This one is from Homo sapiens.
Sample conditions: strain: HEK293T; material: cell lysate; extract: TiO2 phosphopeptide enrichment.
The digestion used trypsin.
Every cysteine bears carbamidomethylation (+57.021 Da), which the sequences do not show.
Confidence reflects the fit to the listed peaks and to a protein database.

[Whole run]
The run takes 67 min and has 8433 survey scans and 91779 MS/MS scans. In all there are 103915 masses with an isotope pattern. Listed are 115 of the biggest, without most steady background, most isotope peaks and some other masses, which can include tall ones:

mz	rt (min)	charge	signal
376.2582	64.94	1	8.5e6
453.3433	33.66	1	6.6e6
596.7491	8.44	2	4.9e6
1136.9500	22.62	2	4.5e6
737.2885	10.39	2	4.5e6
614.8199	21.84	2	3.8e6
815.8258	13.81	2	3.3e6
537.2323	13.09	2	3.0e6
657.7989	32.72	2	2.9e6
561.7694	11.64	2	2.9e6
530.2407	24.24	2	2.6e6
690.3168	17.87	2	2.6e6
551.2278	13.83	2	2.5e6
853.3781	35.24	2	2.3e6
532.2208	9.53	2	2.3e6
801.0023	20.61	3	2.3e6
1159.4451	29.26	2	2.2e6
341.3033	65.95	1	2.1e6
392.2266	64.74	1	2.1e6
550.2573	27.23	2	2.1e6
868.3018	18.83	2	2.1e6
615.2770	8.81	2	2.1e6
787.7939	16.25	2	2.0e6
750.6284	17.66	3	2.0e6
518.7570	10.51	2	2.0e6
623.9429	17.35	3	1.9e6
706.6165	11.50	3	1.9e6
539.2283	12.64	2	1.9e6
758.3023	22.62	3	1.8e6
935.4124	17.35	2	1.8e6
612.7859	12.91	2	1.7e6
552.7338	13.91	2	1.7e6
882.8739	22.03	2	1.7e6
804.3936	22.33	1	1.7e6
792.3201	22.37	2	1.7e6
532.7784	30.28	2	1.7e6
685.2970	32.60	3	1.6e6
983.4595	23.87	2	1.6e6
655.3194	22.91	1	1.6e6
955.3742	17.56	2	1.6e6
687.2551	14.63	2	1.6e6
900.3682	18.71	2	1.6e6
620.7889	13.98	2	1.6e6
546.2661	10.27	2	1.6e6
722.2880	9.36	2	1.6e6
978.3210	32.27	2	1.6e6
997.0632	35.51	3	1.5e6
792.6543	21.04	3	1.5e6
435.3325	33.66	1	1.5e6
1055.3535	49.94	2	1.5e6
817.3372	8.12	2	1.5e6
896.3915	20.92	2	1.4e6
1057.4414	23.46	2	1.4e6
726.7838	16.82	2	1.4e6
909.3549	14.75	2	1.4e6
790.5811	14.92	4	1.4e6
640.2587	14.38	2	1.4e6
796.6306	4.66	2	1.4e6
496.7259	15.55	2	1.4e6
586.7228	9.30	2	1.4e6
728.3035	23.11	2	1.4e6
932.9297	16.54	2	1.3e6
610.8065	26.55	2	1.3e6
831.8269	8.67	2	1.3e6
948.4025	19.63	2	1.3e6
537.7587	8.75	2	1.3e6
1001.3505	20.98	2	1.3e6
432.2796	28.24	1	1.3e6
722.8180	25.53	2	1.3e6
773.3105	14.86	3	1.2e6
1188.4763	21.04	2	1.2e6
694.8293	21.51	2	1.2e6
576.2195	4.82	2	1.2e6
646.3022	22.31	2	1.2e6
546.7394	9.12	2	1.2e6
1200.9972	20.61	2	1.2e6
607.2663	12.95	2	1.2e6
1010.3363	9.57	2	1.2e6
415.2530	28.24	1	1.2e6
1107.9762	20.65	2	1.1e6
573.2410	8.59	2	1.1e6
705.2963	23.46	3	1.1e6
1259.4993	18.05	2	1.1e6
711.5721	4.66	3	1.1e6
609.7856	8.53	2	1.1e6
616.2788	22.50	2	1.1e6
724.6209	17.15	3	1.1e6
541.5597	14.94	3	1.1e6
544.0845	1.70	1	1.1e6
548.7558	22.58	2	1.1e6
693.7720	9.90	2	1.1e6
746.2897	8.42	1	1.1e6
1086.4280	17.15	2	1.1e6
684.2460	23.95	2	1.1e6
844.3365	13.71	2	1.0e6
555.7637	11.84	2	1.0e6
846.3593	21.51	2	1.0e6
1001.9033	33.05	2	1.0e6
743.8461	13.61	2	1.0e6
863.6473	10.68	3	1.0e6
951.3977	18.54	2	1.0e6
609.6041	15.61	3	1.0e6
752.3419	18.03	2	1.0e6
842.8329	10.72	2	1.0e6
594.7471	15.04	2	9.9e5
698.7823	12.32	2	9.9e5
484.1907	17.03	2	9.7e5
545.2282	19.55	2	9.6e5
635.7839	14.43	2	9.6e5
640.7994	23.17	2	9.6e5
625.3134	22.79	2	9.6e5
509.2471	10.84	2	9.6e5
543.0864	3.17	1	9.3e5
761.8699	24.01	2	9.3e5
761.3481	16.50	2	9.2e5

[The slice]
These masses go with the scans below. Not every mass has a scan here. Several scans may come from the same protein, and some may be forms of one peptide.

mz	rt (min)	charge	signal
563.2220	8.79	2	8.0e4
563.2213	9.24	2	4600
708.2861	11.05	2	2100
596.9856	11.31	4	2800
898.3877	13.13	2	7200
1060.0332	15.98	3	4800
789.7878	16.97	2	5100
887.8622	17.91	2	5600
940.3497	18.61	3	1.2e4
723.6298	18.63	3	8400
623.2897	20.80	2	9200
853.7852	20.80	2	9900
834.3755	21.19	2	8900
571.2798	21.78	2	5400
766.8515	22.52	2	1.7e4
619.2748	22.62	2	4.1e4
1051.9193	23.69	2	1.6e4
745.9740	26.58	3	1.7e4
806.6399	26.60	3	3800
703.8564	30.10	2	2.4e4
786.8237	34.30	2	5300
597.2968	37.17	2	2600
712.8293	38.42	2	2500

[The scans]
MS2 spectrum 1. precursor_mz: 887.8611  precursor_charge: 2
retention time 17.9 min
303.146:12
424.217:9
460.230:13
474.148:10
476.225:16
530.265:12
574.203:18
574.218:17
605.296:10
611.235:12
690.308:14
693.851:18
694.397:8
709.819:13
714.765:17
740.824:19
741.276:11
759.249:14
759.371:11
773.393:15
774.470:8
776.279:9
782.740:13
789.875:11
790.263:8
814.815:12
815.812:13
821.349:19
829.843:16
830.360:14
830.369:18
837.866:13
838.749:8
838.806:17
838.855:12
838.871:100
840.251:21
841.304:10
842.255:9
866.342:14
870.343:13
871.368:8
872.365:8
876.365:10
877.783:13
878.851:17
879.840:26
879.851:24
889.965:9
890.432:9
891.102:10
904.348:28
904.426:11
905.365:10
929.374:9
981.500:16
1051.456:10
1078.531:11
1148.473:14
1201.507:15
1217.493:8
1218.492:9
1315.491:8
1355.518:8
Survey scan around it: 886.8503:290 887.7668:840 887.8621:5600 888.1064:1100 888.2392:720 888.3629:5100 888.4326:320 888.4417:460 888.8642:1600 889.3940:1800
What it could be:
- YRSS[+79.9663]PTVYNS[+79.9663]PTDK (prob. 70%)
- YRSS[+79.9663]PTVY[+79.9663]NSPTDK (prob. 10%)
- YRS[+79.9663]SPTVYNS[+79.9663]PTDK (prob. 5%)
These differ only in where the modification sits.
Protein: Transmembrane protein 209 (TMEM209, Q96SK2)
Matched peaks, taking the likeliest candidate: 838.871 = precursor-H3PO4++ | 904.348 = y7 | 574.203 = b4 | 878.851 = precursor-H2O++ | 476.225 = b4-H3PO4 | 773.393 = b7-H3PO4 | 1201.507 = y10 | 1148.473 = b9 | 303.146 = b2-NH3 | 814.815 = b13++ | 741.276 = y6 | 1218.492 = b10-H3PO4 M+1 | 1217.493 = b10-H3PO4 | 1315.491 = b10 | 872.365 = b7 M+1 | 871.368 = b7

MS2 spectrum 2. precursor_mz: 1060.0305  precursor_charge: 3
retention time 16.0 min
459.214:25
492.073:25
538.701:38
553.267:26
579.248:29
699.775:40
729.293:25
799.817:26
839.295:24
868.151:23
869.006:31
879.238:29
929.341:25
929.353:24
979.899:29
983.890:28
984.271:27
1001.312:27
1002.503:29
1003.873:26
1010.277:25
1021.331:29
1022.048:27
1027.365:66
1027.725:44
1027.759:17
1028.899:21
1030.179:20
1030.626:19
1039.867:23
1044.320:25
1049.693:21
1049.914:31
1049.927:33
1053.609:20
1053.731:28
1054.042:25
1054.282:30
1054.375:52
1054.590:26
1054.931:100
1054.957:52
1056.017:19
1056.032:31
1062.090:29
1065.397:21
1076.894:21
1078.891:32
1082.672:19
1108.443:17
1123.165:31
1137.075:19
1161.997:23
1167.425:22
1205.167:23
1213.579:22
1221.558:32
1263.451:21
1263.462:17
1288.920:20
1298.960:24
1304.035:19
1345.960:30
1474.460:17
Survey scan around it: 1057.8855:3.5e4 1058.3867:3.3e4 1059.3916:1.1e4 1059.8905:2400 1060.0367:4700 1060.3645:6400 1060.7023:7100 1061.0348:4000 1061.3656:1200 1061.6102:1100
What it could be:
- DSGNNSGDQATEEEEGGY[+79.9663]SCGTAES[+79.9663]HDSK (prob. 10%)
- DSGNNSGDQATEEEEGGYS[+79.9663]CGTAES[+79.9663]HDSK (prob. 5%)
- DSGNNSGDQATEEEEGGY[+79.9663]SCGTAESHDS[+79.9663]K (prob. 5%)
- DSGNNSGDQATEEEEGGYSCGTAES[+79.9663]HDS[+79.9663]K (prob. 5%)
These differ only in where the modification sits.
Protein: Trimethylguanosine synthase (TGS1, Q96RS0), if the peptide is right
Matched peaks, taking the likeliest candidate: 1027.365 = precursor-H3PO4+++ | 1054.375 = precursor-H2O+++ M+1 | 1345.960 = y24++ | 929.341 = b10-NH3 | 1054.042 = precursor-H2O+++ | 1167.425 = y21-H3PO4++

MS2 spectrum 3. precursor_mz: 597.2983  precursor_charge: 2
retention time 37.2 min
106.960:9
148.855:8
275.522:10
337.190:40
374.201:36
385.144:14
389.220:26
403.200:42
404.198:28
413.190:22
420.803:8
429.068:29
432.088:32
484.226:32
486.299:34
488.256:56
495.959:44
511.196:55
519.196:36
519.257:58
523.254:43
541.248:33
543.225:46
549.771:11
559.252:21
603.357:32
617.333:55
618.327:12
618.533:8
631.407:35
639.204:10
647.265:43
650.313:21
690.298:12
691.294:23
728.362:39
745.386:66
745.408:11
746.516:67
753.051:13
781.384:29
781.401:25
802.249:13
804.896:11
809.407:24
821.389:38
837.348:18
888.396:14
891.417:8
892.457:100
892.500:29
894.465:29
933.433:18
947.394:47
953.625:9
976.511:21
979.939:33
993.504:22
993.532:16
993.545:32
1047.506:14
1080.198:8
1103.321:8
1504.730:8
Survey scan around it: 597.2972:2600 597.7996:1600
What it could be:
- EATFQMELPK (prob. 99%)
Protein: Inter-alpha-trypsin inhibitor heavy chain H4 (ITIH4, Q3T052, Bos taurus), a common contaminant
Matched peaks: 892.457 = y7 | 745.386 = y6 | 488.256 = y8-H2O++ | 617.333 = y5 | 728.362 = y6-NH3 | 486.299 = y4 | 993.504 = y8 | 559.252 = b5-H2O | 837.348 = b7 | 1047.506 = y9-NH3 | 690.298 = b6-H2O

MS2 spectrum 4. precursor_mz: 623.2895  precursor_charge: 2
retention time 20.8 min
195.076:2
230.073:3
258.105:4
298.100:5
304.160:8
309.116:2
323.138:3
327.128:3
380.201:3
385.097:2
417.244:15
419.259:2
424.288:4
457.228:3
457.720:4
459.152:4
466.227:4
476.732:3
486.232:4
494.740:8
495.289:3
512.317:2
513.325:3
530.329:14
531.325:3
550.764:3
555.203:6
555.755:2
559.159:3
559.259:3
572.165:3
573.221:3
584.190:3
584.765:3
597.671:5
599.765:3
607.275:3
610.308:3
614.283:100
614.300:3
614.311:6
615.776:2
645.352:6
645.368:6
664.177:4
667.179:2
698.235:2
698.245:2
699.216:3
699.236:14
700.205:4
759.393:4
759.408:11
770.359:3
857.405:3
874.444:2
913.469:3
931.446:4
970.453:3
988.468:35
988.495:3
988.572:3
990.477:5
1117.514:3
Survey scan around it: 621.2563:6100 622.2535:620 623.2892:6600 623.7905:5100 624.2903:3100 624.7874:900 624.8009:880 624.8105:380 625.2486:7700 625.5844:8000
What it could be:
- QEGGDNDLIER (prob. 99%)
Protein: Adenylosuccinate lyase (ADSL, P30566)
Matched peaks: 614.283 = precursor-H2O++ | 988.468 = y9 | 417.244 = y3 | 530.329 = y4 | 304.160 = y2 | 494.740 = y9++ | 645.352 = y5 | 298.100 = b3-NH3 | 258.105 = b2 | 486.232 = y9-NH3++ | 457.720 = y8-NH3++ | 931.446 = y8 | 759.393 = y6 | 466.227 = y8++ | 380.201 = y6++ | 699.216 = b7-NH3 | 970.453 = y9-H2O | 857.405 = y7-NH3 | 457.228 = y8-H2O++ | 584.190 = b6-NH3 | 1117.514 = y10 | 559.259 = y10++ | 512.317 = y4-H2O | 698.235 = b7-H2O

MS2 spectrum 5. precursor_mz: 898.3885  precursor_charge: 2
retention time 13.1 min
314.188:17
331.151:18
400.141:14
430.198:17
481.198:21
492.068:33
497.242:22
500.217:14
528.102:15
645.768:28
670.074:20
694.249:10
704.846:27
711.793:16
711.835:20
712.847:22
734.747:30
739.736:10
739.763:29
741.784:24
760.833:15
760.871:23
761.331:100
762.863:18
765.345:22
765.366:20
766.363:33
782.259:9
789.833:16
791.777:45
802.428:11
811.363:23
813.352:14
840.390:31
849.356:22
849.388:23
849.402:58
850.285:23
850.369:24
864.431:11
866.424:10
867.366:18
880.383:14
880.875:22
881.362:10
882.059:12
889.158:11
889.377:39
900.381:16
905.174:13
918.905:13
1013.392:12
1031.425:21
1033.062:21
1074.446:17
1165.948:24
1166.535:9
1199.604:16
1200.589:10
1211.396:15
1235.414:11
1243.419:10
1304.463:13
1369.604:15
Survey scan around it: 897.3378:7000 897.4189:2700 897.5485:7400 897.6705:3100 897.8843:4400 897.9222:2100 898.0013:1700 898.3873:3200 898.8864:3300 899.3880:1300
What it could be:
- SSTPGS[+79.9663]PTHVSSGSNASR (prob. 75%)
- SSTPGSPT[+79.9663]HVSSGSNASR (prob. 10%)
These differ only in where the modification sits.
Protein: HUWE1-associated protein modifying stress responses 1 (HAPSTR1, Q14CZ0)
Matched peaks, taking the likeliest candidate: 849.402 = precursor-H3PO4++ | 889.377 = precursor-H2O++ | 811.363 = y16++ | 765.345 = y8 | 1031.425 = b10 | 711.835 = y15-H3PO4++ | 430.198 = b5 | 1199.604 = y12 | 760.833 = y15++ | 1013.392 = b10-H2O | 864.431 = y9 | 694.249 = b7

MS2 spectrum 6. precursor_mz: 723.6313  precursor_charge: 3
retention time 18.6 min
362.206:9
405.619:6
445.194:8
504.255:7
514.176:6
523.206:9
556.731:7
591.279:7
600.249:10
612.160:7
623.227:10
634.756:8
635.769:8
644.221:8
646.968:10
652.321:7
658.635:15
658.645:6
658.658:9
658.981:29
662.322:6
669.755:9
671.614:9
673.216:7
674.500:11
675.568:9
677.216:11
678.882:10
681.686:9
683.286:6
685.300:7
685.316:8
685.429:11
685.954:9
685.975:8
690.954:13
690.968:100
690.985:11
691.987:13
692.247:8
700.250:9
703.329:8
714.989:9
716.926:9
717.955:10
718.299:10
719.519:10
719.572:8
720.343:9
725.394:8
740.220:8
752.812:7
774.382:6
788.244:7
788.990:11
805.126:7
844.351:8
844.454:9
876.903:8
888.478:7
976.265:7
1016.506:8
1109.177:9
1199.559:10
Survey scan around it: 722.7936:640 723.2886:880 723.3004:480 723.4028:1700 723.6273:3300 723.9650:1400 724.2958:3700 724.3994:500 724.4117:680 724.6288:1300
What it could be:
- TGS[+79.9663]RPSS[+79.9663]HGGGGPAAAEEEVR (prob. 30%)
- T[+79.9663]GSRPSS[+79.9663]HGGGGPAAAEEEVR (prob. 20%)
- TGSRPS[+79.9663]S[+79.9663]HGGGGPAAAEEEVR (prob. 20%)
- TGS[+79.9663]RPS[+79.9663]SHGGGGPAAAEEEVR (prob. 5%)
These differ only in where the modification sits.
Protein: Diacylglycerol O-acyltransferase 1 (DGAT1, O75907), if the peptide is right
Matched peaks, taking the likeliest candidate: 690.968 = precursor-H3PO4+++ | 1199.559 = y13 | 717.955 = precursor-NH3+++ | 703.329 = y15-H3PO4++ | 844.351 = y17++ | 634.756 = b14-H3PO4++ | 591.279 = y13-H2O++ | 514.176 = b9++

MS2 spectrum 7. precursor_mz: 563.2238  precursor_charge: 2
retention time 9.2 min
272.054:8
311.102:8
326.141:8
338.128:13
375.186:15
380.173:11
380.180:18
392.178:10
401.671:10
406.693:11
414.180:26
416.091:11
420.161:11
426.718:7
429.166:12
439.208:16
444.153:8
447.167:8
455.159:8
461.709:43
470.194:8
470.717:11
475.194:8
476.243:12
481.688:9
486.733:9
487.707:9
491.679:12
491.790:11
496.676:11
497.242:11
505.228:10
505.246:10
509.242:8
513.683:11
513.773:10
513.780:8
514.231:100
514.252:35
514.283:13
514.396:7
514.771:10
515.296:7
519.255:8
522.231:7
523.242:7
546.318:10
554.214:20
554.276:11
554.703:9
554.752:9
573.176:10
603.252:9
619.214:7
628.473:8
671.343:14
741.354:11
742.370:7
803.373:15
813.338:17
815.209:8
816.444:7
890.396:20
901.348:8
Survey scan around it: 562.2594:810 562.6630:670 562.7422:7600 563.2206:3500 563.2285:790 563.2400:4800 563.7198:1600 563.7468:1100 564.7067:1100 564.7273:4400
What it could be:
- HSTVQHS[+79.9663]YS (prob. 95%)
Protein: Desmoglein-2 (DSG2, Q14126)
Matched peaks: 514.231 = precursor-H3PO4++ | 461.709 = b8-H3PO4++ | 554.214 = precursor-H2O++ | 890.396 = y8-H3PO4 | 380.180 = b7-H3PO4++ | 803.373 = y7-H3PO4 | 429.166 = b7++ | 420.161 = b7-H2O++ | 573.176 = y4 | 603.252 = y5-H3PO4 | 554.703 = precursor-NH3++ | 901.348 = y7 | 326.141 = b3 | 475.194 = y4-H3PO4

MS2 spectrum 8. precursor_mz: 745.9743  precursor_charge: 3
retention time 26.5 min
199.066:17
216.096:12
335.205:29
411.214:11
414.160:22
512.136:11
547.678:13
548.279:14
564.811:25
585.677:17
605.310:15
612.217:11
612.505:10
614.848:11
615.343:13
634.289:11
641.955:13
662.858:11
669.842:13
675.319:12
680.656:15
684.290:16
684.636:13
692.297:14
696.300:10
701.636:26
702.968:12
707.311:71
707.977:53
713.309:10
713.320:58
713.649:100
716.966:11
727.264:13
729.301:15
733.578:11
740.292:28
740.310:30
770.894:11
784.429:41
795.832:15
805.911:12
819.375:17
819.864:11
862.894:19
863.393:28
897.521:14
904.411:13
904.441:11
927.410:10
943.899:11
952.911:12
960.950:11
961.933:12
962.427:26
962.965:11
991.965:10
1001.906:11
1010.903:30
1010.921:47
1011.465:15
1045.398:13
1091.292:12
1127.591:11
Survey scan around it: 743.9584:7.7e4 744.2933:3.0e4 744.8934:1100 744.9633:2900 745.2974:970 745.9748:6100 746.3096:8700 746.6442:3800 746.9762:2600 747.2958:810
What it could be:
- SQS[+79.9663]ESS[+79.9663]DEVTELDLSHGKK (prob. 70%)
- SQS[+79.9663]ES[+79.9663]SDEVTELDLSHGKK (prob. 15%)
- SQS[+79.9663]ESSDEVT[+79.9663]ELDLSHGKK (prob. 5%)
These differ only in where the modification sits.
Protein: C2 domain-containing protein 5 (C2CD5, Q86YS7)
Matched peaks, taking the likeliest candidate: 713.649 = precursor-H3PO4+++ M+1 | 713.320 = precursor-H3PO4+++ | 784.429 = y7 | 1010.903 = y17++ | 335.205 = y6++ | 863.393 = y15++ M+1 | 740.292 = precursor-NH3+++ | 962.427 = y17-H3PO4++ M+1 | 414.160 = b4-H3PO4 | 862.894 = y15++ | 819.375 = y14++ | 897.521 = y8 | 669.842 = y12-NH3++ | 1045.398 = b18++ | 961.933 = y17-H3PO4++ | 1091.292 = b9-H2O | 216.096 = b2 | 1127.591 = y10 | 716.966 = y18+++ | 1001.906 = y17-H2O++ | 512.136 = b4 | 927.410 = y16++

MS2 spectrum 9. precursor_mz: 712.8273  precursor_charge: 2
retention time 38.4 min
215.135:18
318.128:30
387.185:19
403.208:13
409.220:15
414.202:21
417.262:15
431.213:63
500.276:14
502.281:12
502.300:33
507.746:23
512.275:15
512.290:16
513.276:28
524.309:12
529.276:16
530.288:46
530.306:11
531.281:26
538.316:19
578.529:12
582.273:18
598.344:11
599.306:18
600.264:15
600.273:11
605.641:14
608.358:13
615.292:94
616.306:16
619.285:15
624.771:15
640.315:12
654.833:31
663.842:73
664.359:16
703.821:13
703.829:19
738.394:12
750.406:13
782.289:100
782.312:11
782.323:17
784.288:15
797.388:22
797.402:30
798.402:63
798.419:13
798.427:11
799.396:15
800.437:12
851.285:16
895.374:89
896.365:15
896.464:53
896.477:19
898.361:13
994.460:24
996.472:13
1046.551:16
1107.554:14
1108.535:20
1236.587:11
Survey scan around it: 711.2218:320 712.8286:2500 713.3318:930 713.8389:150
What it could be:
- STELVLS[+79.9663]PDMPR (prob. 99%)
Protein: RB1-inducible coiled-coil protein 1 (RB1CC1, Q8TDY2)
Matched peaks: 782.289 = y6 | 615.292 = y5 | 895.374 = y7 | 663.842 = precursor-H3PO4++ | 431.213 = b4 | 896.464 = y8-H3PO4 | 530.288 = b5 | 318.128 = b3 | 797.402 = y7-H3PO4 | 994.460 = y8 | 512.275 = b5-H2O | 403.208 = y3 | 703.821 = precursor-H2O++ | 1236.587 = y10

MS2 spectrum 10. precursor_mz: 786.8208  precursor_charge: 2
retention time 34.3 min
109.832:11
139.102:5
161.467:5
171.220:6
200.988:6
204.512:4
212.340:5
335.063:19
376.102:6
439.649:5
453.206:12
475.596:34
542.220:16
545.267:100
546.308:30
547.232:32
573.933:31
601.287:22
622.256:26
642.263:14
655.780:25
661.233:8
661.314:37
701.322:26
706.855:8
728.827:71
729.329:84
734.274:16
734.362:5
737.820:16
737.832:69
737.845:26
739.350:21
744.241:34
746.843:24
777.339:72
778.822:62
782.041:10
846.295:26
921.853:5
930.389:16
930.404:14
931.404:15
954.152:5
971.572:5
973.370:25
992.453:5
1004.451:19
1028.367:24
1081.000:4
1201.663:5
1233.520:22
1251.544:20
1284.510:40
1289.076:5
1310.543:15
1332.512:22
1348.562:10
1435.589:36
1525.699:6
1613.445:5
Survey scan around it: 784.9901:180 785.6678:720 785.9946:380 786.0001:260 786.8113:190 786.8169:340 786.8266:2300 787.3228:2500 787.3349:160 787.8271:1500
What it could be:
- HSDLFSSSS[+79.9663]PWDK (prob. 70%)
- HSDLFSSS[+79.9663]SPWDK (prob. 20%)
- HSDLFS[+79.9663]SSSPWDK (prob. 5%)
These differ only in where the modification sits.
Protein: WASH complex subunit 2A (WASHC2A, Q641Q2) (or a close relative)
Matched peaks, taking the likeliest candidate: 545.267 = y4 | 737.832 = precursor-H3PO4++ | 1435.589 = y12 | 701.322 = y6-H3PO4 | 973.370 = y8 | 1028.367 = b9 | 1233.520 = y10 | 930.389 = b9-H3PO4 | 453.206 = b4 | 1348.562 = y11

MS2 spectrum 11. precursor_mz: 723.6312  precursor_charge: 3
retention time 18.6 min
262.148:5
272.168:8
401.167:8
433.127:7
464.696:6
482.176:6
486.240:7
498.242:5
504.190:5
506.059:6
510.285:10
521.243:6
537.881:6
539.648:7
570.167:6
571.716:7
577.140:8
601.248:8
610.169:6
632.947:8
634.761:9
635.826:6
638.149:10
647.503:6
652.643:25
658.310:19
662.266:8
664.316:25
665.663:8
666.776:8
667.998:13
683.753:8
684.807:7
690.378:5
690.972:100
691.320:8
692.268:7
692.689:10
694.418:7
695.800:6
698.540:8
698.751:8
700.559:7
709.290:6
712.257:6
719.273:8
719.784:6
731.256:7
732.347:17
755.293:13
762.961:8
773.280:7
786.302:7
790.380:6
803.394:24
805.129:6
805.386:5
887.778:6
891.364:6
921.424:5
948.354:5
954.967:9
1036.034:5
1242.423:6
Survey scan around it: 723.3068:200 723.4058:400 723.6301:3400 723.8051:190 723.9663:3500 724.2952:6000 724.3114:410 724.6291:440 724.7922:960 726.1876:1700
What it could be:
- TGS[+79.9663]RPSS[+79.9663]HGGGGPAAAEEEVR (prob. 30%)
- TGS[+79.9663]RPS[+79.9663]SHGGGGPAAAEEEVR (prob. 20%)
- T[+79.9663]GSRPSS[+79.9663]HGGGGPAAAEEEVR (prob. 15%)
- T[+79.9663]GSRPS[+79.9663]SHGGGGPAAAEEEVR (prob. 10%)
These differ only in where the modification sits.
Protein: Diacylglycerol O-acyltransferase 1 (DGAT1, O75907), if the peptide is right
Matched peaks, taking the likeliest candidate: 690.972 = precursor-H3PO4+++ | 803.394 = y7 | 732.347 = y6 | 634.761 = b14-H3PO4++ | 683.753 = b14++ | 719.273 = b15++ | 401.167 = internal AAEE | 486.240 = y9++ | 482.176 = b4 | 948.354 = b19++

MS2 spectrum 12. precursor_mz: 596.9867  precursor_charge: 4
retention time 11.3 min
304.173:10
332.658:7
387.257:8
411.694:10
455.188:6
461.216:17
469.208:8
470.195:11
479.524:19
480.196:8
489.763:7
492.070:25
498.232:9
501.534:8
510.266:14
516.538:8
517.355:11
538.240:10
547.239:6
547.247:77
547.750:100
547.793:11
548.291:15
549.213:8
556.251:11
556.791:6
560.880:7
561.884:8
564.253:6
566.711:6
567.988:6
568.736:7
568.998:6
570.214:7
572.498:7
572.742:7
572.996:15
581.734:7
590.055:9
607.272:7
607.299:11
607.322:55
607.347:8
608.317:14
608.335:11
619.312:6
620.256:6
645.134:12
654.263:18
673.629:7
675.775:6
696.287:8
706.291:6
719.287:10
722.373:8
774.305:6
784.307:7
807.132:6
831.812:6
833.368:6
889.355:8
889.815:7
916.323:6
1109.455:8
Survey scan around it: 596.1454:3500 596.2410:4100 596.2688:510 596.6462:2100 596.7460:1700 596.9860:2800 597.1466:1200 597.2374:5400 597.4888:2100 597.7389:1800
What it could be:
- DRPHASGTDGDES[+79.9663]EEDPPEHK (prob. 90%)
Protein: Trimethylguanosine synthase (TGS1, Q96RS0)
Matched peaks: 607.322 = y5 | 654.263 = b13-H3PO4++ | 510.266 = y4 | 411.694 = b8++ | 1109.455 = b11 | 469.208 = b9++ | 332.658 = b6++ | 889.815 = b16++ | 675.775 = y12-H3PO4++ | 833.368 = y7-H2O

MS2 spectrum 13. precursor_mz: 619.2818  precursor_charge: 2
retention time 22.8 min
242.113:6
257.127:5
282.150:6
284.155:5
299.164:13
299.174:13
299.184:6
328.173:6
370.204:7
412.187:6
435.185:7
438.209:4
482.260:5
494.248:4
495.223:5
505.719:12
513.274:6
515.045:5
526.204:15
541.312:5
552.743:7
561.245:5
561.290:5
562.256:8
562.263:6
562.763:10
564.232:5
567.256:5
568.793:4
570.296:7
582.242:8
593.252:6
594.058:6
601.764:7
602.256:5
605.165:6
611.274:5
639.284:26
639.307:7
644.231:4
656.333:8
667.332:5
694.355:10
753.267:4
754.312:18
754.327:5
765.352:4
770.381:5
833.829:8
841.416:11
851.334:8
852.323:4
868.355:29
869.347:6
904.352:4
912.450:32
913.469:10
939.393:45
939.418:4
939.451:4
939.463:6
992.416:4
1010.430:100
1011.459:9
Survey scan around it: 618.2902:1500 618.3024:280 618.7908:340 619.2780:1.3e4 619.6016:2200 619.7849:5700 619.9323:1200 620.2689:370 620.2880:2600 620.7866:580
What it could be:
- NLAANDLS[+79.9663]PSR (prob. 50%)
- NLAANDLSPS[+79.9663]R (prob. 45%)
These differ only in where the modification sits.
Protein: 5-cytosine rRNA methyltransferase NSUN4 (NSUN4, Q96CB9)
Matched peaks, taking the likeliest candidate: 1010.430 = y9 | 939.393 = y8 | 912.450 = y9-H3PO4 | 868.355 = y7 | 639.284 = y5 | 754.312 = y6 | 526.204 = y4 | 299.174 = b3 | 505.719 = y9++ | 841.416 = y8-H3PO4 | 694.355 = b7-H2O | 582.242 = b6-NH3 | 656.333 = y6-H3PO4 | 851.334 = y7-NH3 | 370.204 = b4 | 570.296 = precursor-H3PO4++ | 562.263 = y10++ | 282.150 = b3-NH3 | 513.274 = y10-H3PO4++ | 770.381 = y7-H3PO4 | 541.312 = y5-H3PO4 | 992.416 = y9-H2O

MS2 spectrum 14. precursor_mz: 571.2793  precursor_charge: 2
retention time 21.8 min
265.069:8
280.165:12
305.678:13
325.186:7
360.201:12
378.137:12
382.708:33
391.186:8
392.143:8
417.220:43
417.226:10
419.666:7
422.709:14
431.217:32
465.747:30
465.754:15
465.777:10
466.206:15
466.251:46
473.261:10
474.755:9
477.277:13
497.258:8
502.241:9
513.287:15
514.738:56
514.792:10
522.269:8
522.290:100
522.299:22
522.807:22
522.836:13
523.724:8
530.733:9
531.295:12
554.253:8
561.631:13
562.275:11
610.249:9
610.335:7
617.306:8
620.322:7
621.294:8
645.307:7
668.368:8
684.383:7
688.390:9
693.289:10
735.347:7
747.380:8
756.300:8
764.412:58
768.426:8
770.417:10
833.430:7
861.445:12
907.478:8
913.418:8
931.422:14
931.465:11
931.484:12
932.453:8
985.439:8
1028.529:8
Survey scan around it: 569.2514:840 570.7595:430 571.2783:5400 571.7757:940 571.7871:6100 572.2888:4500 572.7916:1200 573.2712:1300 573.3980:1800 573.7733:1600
What it could be:
- LPS[+79.9663]PGLHGQR (prob. 99%)
Protein: Zinc finger protein GLI2 (GLI2, P10070)
Matched peaks: 522.290 = precursor-H3PO4++ | 764.412 = y7 | 514.738 = y9++ | 417.220 = y8-H3PO4++ | 382.708 = y7++ | 465.747 = y9-H3PO4++ | 466.206 = y8++ | 931.422 = y8 | 305.678 = y5++ | 360.201 = y3 | 378.137 = b3 | 280.165 = b3-H3PO4 | 562.275 = precursor-H2O++ | 913.418 = y8-H2O | 747.380 = y7-NH3 | 497.258 = y4 | 617.306 = a6 | 645.307 = b6 | 684.383 = b7-H3PO4 | 833.430 = y8-H3PO4 | 610.335 = y5

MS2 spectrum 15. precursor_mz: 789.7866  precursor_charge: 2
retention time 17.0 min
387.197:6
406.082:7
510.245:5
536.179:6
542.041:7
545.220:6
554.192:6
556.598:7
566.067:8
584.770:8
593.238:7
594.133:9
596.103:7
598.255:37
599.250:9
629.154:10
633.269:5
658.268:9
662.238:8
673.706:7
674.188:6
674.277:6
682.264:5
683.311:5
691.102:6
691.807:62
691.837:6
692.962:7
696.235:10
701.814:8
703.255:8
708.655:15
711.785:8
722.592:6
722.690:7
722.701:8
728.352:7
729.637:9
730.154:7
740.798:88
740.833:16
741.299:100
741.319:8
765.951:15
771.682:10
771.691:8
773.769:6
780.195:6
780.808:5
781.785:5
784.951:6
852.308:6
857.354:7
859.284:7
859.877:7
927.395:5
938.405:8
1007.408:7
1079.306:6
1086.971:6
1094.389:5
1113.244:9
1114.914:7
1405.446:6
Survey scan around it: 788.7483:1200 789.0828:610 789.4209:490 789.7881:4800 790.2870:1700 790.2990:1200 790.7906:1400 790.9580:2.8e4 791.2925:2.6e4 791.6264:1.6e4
What it could be:
- S[+79.9663]ESPCLRDS[+79.9663]PDR (prob. 50%)
- SES[+79.9663]PCLRDS[+79.9663]PDR (prob. 35%)
These differ only in where the modification sits.
Protein: DNA-binding protein SATB2 (SATB2, Q9UPW6)
Matched peaks, taking the likeliest candidate: 741.299 = precursor-H3PO4++ M+1 | 740.798 = precursor-H3PO4++ | 598.255 = y9++ | 938.405 = y7 | 536.179 = y4-H2O | 387.197 = y3 | 554.192 = y4 | 1094.389 = b9-H3PO4 | 927.395 = b8-H3PO4

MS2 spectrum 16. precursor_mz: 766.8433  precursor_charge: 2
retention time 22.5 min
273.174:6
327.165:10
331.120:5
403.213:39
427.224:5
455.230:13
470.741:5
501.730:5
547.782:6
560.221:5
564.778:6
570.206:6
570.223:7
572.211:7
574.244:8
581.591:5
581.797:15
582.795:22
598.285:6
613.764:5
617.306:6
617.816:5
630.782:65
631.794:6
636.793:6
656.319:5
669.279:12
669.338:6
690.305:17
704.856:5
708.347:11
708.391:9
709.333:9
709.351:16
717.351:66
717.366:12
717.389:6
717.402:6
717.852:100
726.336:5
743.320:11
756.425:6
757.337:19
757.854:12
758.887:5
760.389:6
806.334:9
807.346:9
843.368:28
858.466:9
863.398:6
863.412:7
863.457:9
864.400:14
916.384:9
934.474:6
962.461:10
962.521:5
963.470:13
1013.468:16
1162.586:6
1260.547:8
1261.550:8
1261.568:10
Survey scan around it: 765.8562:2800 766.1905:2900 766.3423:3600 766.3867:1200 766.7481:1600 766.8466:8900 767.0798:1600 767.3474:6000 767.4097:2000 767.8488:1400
What it could be:
- MESTAGITTTTS[+79.9663]PR (prob. 60%)
- MESTAGITTT[+79.9663]TSPR (prob. 10%)
- MESTAGITTTT[+79.9663]SPR (prob. 10%)
- MESTAGITT[+79.9663]TTSPR (prob. 5%)
These differ only in where the modification sits.
Protein: RB1-inducible coiled-coil protein 1 (RB1CC1, Q8TDY2)
Matched peaks, taking the likeliest candidate: 717.852 = precursor-H3PO4++ | 843.368 = y7 | 690.305 = b7 | 1013.468 = y9 | 858.466 = y8-H3PO4 | 636.793 = y12++

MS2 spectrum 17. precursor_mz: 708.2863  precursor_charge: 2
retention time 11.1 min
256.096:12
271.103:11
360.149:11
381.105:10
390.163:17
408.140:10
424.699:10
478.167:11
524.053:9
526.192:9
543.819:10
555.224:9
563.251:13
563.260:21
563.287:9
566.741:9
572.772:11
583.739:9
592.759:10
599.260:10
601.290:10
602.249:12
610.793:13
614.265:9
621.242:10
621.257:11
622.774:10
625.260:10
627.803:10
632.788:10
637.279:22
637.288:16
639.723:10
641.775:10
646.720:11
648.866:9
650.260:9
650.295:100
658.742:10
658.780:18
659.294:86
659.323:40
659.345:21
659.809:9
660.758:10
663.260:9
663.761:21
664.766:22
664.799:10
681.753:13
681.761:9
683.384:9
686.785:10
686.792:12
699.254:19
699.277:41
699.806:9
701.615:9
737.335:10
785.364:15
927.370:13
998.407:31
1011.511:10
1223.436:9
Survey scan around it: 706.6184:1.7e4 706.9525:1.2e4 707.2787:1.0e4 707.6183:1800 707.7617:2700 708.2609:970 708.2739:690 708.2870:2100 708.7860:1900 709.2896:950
What it could be:
- SSNEATS[+79.9663]PYHSR (prob. 85%)
Protein: Lysine-specific demethylase 7A (KDM7A, Q6ZMT4)
Matched peaks: 659.294 = precursor-H3PO4++ | 699.277 = precursor-H2O++ | 659.323 = y5 | 998.407 = y8 | 664.766 = y11++ | 927.370 = y7 | 271.103 = b3-H2O | 555.224 = y9-H2O++ | 1223.436 = b11-H2O

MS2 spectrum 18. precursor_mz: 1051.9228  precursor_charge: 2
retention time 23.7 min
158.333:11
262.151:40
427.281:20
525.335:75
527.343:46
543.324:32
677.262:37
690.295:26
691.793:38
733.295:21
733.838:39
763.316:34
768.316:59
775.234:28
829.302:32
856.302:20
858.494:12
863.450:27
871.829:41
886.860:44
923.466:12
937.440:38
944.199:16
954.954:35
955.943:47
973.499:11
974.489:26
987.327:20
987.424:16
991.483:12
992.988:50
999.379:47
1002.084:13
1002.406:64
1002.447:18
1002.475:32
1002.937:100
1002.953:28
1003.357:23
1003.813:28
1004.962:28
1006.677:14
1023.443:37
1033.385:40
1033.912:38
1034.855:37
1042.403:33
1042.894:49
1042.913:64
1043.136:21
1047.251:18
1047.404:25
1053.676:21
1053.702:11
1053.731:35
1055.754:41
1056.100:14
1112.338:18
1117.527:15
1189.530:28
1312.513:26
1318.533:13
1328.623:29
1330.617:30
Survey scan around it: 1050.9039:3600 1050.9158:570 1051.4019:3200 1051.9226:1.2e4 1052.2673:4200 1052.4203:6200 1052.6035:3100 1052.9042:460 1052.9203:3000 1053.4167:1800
What it could be:
- [+42.0106]-AAGGDHGS[+79.9663]PDSYRS[+79.9663]PLASR (prob. 55%)
- [+42.0106]-AAGGDHGS[+79.9663]PDSY[+79.9663]RSPLASR (prob. 15%)
- [+42.0106]-AAGGDHGS[+79.9663]PDS[+79.9663]YRSPLASR (prob. 15%)
These differ only in where the modification sits.
Protein: Adenylosuccinate lyase (ADSL, P30566)
Matched peaks, taking the likeliest candidate: 1002.937 = precursor-H3PO4++ | 1042.913 = precursor-H2O++ | 262.151 = y2 | 677.262 = b8-H3PO4 | 829.302 = b15++ | 543.324 = y5 | 1328.623 = y11 | 775.234 = b8 | 987.327 = b10

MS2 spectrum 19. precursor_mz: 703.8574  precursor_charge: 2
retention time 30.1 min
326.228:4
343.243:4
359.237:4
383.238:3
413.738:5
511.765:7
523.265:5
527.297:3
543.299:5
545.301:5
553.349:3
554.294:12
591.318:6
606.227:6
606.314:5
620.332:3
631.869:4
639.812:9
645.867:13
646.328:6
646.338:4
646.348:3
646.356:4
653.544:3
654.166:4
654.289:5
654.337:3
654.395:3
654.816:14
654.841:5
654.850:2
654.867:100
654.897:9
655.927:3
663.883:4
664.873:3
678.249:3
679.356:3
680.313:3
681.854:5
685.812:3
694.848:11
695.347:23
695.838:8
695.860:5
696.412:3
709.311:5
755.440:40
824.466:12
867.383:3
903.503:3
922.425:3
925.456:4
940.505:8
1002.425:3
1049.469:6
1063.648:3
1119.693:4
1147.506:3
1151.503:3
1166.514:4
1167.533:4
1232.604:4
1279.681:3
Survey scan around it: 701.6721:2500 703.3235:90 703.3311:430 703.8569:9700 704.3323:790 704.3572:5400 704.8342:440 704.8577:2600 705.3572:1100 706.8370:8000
What it could be:
- KLENS[+79.9663]PLGEALR (prob. 99%)
Protein: OCIA domain-containing protein 1 (OCIAD1, Q9NX40)
Matched peaks: 654.867 = precursor-H3PO4++ | 755.440 = y7 | 695.347 = precursor-NH3++ | 824.466 = y8-H3PO4 | 554.294 = b5-H3PO4 | 694.848 = precursor-H2O++ | 639.812 = y11++ | 545.301 = y5 | 359.237 = y3 | 1232.604 = b11 | 527.297 = y5-H2O | 1147.506 = y10-H2O | 922.425 = y8

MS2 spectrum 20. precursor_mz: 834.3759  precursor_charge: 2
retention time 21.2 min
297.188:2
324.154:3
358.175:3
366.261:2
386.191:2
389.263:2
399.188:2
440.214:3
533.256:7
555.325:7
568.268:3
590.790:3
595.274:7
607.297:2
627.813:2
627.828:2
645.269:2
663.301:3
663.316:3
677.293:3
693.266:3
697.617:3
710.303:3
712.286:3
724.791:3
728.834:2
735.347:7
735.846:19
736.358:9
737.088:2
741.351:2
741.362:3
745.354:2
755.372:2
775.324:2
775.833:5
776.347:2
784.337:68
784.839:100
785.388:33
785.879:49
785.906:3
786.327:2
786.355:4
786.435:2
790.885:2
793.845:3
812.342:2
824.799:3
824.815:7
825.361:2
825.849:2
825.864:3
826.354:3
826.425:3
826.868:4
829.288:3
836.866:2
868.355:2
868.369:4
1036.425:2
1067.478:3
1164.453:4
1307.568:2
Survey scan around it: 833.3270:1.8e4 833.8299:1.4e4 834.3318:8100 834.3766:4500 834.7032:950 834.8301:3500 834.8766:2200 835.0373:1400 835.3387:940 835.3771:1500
What it could be:
- SLDGAAAVDSADRS[+79.9663]PR (prob. 70%)
Protein: Protein 4.1 (EPB41, P11171), if the peptide is right
Matched peaks: 785.388 = precursor-H3PO4++ | 595.274 = y4 | 868.369 = y7 | 710.303 = y5 | 825.864 = precursor-NH3++ | 568.268 = b7-H2O | 693.266 = y5-NH3 | 627.813 = y13-H3PO4++ | 825.361 = precursor-H2O++

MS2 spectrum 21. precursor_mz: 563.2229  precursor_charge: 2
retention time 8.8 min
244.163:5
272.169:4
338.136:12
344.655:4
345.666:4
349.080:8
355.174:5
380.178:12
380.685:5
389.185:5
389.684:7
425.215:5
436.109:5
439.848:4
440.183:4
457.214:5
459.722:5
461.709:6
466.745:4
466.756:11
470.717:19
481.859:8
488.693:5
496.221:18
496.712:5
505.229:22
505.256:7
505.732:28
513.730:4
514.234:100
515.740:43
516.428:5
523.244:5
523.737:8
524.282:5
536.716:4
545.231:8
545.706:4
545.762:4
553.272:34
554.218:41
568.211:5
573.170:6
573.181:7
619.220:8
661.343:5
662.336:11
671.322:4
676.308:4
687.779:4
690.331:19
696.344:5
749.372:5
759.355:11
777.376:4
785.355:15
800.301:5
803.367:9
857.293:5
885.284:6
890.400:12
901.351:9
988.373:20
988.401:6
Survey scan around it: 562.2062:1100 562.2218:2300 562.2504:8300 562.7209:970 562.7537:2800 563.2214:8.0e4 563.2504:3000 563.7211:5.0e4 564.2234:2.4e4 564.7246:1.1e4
What it could be:
- HSTVQHSYS[+79.9663] (prob. 85%)
- HSTVQHS[+79.9663]YS (prob. 10%)
These differ only in where the modification sits.
Protein: Desmoglein-2 (DSG2, Q14126)
Matched peaks, taking the likeliest candidate: 514.234 = precursor-H3PO4++ | 554.218 = precursor-H2O++ | 553.272 = b5 | 988.373 = y8 | 470.717 = b8++ | 690.331 = b6 | 338.136 = y3-H3PO4 | 380.178 = b7-H2O++ | 890.400 = y8-H3PO4 | 759.355 = b7-H2O | 662.336 = a6 | 803.367 = y7-H3PO4 | 901.351 = y7 | 349.080 = y2 | 573.170 = y4 | 461.709 = b8-H2O++ | 425.215 = b4 | 749.372 = a7 | 800.301 = y6 | 389.185 = b7++ | 436.109 = y3 | 777.376 = b7 | 345.666 = b6++

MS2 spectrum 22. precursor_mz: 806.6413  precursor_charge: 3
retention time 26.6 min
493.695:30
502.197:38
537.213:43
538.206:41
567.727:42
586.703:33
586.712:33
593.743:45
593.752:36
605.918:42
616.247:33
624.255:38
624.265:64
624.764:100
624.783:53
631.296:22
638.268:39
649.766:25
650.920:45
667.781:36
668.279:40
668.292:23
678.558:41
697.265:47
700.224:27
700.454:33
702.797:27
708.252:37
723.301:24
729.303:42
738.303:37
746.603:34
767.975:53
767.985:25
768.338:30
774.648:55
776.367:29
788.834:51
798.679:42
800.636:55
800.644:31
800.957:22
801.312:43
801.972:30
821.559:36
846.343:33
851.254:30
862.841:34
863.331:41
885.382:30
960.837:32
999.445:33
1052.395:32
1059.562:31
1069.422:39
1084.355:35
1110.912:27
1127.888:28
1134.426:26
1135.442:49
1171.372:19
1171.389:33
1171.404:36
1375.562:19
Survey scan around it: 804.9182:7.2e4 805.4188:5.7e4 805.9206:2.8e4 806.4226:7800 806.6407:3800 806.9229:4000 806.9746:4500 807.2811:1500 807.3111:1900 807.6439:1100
What it could be:
- RDDIEDGDSMISSAT[+79.9663]S[+79.9663]DTGSAK (prob. 25%)
- RDDIEDGDSMISS[+79.9663]ATS[+79.9663]DTGSAK (prob. 20%)
- RDDIEDGDSMISSATS[+79.9663]DT[+79.9663]GSAK (prob. 10%)
- RDDIEDGDSMISS[+79.9663]AT[+79.9663]SDTGSAK (prob. 10%)
These differ only in where the modification sits.
Protein: Protein polybromo-1 (PBRM1, Q86U86), if the peptide is right
Matched peaks, taking the likeliest candidate: 624.265 = b11++ | 800.636 = precursor-H2O+++ | 537.213 = y11-H3PO4++ | 567.727 = b10++ | 668.279 = b12++ M+1 | 502.197 = b9++ | 738.303 = b14-NH3++ | 708.252 = y13++ | 667.781 = b12++ | 593.752 = y12-H3PO4++ | 1084.355 = y10 | 1171.389 = y11 | 846.343 = y17-H3PO4++ | 493.695 = b9-NH3++ | 1127.888 = b21-NH3++ | 702.797 = y14-H3PO4++ | 1134.426 = b10 | 800.957 = precursor-NH3+++

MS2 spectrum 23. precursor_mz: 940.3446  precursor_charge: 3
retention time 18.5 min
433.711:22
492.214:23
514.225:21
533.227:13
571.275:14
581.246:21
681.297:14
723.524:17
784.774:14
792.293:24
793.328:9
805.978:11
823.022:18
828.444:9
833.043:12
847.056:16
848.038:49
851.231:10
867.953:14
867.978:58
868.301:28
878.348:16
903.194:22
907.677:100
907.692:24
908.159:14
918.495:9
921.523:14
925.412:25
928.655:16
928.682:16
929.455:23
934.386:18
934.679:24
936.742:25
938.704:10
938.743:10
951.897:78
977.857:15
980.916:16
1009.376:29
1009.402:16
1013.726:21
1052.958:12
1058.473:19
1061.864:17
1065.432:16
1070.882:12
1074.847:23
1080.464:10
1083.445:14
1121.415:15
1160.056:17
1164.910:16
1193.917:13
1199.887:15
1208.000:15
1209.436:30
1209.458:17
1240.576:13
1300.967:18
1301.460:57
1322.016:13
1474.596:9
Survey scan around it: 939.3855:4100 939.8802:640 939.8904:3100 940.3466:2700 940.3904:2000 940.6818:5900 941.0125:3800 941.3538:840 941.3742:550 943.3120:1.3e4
What it could be:
- AFGESSTES[+79.9663]DEEEEEGCGHTHCVR (prob. 25%)
- AFGESS[+79.9663]TESDEEEEEGCGHTHCVR (prob. 25%)
- AFGES[+79.9663]STESDEEEEEGCGHTHCVR (prob. 15%)
- AFGESSTESDEEEEEGCGHT[+79.9663]HCVR (prob. 15%)
These differ only in where the modification sits.
Protein: E3 ubiquitin-protein ligase PPP1R11 (PPP1R11, O60927), if the peptide is right
Matched peaks, taking the likeliest candidate: 934.679 = precursor-NH3+++ | 907.692 = precursor-H3PO4+++ | 492.214 = b5 | 433.711 = y7++ | 1300.967 = y22++ | 1061.864 = y17-NH3++ | 1009.402 = y8-NH3 | 1065.432 = y9-H2O | 878.348 = b9-H3PO4 | 1083.445 = y9 | 571.275 = y4 | 533.227 = y9-H2O++

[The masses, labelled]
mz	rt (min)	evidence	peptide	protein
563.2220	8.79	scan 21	HSTVQHSYS[+79.9663] (site uncertain)	DSG2
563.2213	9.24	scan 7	HSTVQHS[+79.9663]YS	DSG2
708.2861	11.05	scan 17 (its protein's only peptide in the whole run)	SSNEATS[+79.9663]PYHSR	KDM7A (rests on one peptide)
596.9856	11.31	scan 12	DRPHASGTDGDES[+79.9663]EEDPPEHK	TGS1
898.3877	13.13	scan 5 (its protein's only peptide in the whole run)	SSTPGS[+79.9663]PTHVSSGSNASR (site uncertain)	HAPSTR1 (rests on one peptide)
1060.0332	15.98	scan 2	DSGNNSGDQATEEEEGGY[+79.9663]SCGTAES[+79.9663]HDSK (only a guess)	TGS1, if the peptide is right
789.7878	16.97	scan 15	S[+79.9663]ESPCLRDS[+79.9663]PDR (site uncertain)	SATB2
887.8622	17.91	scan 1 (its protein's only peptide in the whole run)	YRSS[+79.9663]PTVYNS[+79.9663]PTDK (site uncertain)	TMEM209 (rests on one peptide)
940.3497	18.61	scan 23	AFGESSTES[+79.9663]DEEEEEGCGHTHCVR (only a guess)	PPP1R11, if the peptide is right
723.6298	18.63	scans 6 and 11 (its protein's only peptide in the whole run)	TGS[+79.9663]RPSS[+79.9663]HGGGGPAAAEEEVR (only a guess)	DGAT1, if the peptide is right (rests on one peptide)
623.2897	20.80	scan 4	QEGGDNDLIER	ADSL
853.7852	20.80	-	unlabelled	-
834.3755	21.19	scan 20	SLDGAAAVDSADRS[+79.9663]PR (uncertain)	EPB41, if the peptide is right
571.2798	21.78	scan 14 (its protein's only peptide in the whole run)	LPS[+79.9663]PGLHGQR	GLI2 (rests on one peptide)
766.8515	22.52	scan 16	MESTAGITTTTS[+79.9663]PR (site uncertain)	RB1CC1
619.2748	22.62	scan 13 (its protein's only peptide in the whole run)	NLAANDLS[+79.9663]PSR (site uncertain)	NSUN4 (rests on one peptide)
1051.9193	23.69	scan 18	[+42.0106]-AAGGDHGS[+79.9663]PDSYRS[+79.9663]PLASR (site uncertain)	ADSL
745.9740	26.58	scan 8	SQS[+79.9663]ESS[+79.9663]DEVTELDLSHGKK (site uncertain)	C2CD5
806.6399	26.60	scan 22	RDDIEDGDSMISSAT[+79.9663]S[+79.9663]DTGSAK (only a guess)	PBRM1, if the peptide is right
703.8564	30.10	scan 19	KLENS[+79.9663]PLGEALR	OCIAD1
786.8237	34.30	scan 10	HSDLFSSSS[+79.9663]PWDK (site uncertain)	WASHC2A (or a close relative)
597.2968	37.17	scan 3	EATFQMELPK	ITIH4 of Bos taurus, a contaminant
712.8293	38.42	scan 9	STELVLS[+79.9663]PDMPR	RB1CC1

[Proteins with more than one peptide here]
- Scans 4 and 18: 2 peptides of Adenylosuccinate lyase (ADSL, P30566). These scans cover residues 2-20 and 416-426 of its 484 residues.
- Scans 9 and 16: 2 peptides of RB1-inducible coiled-coil protein 1 (RB1CC1, Q8TDY2). These scans cover residues 237-248 and 656-669 of its 1594 residues.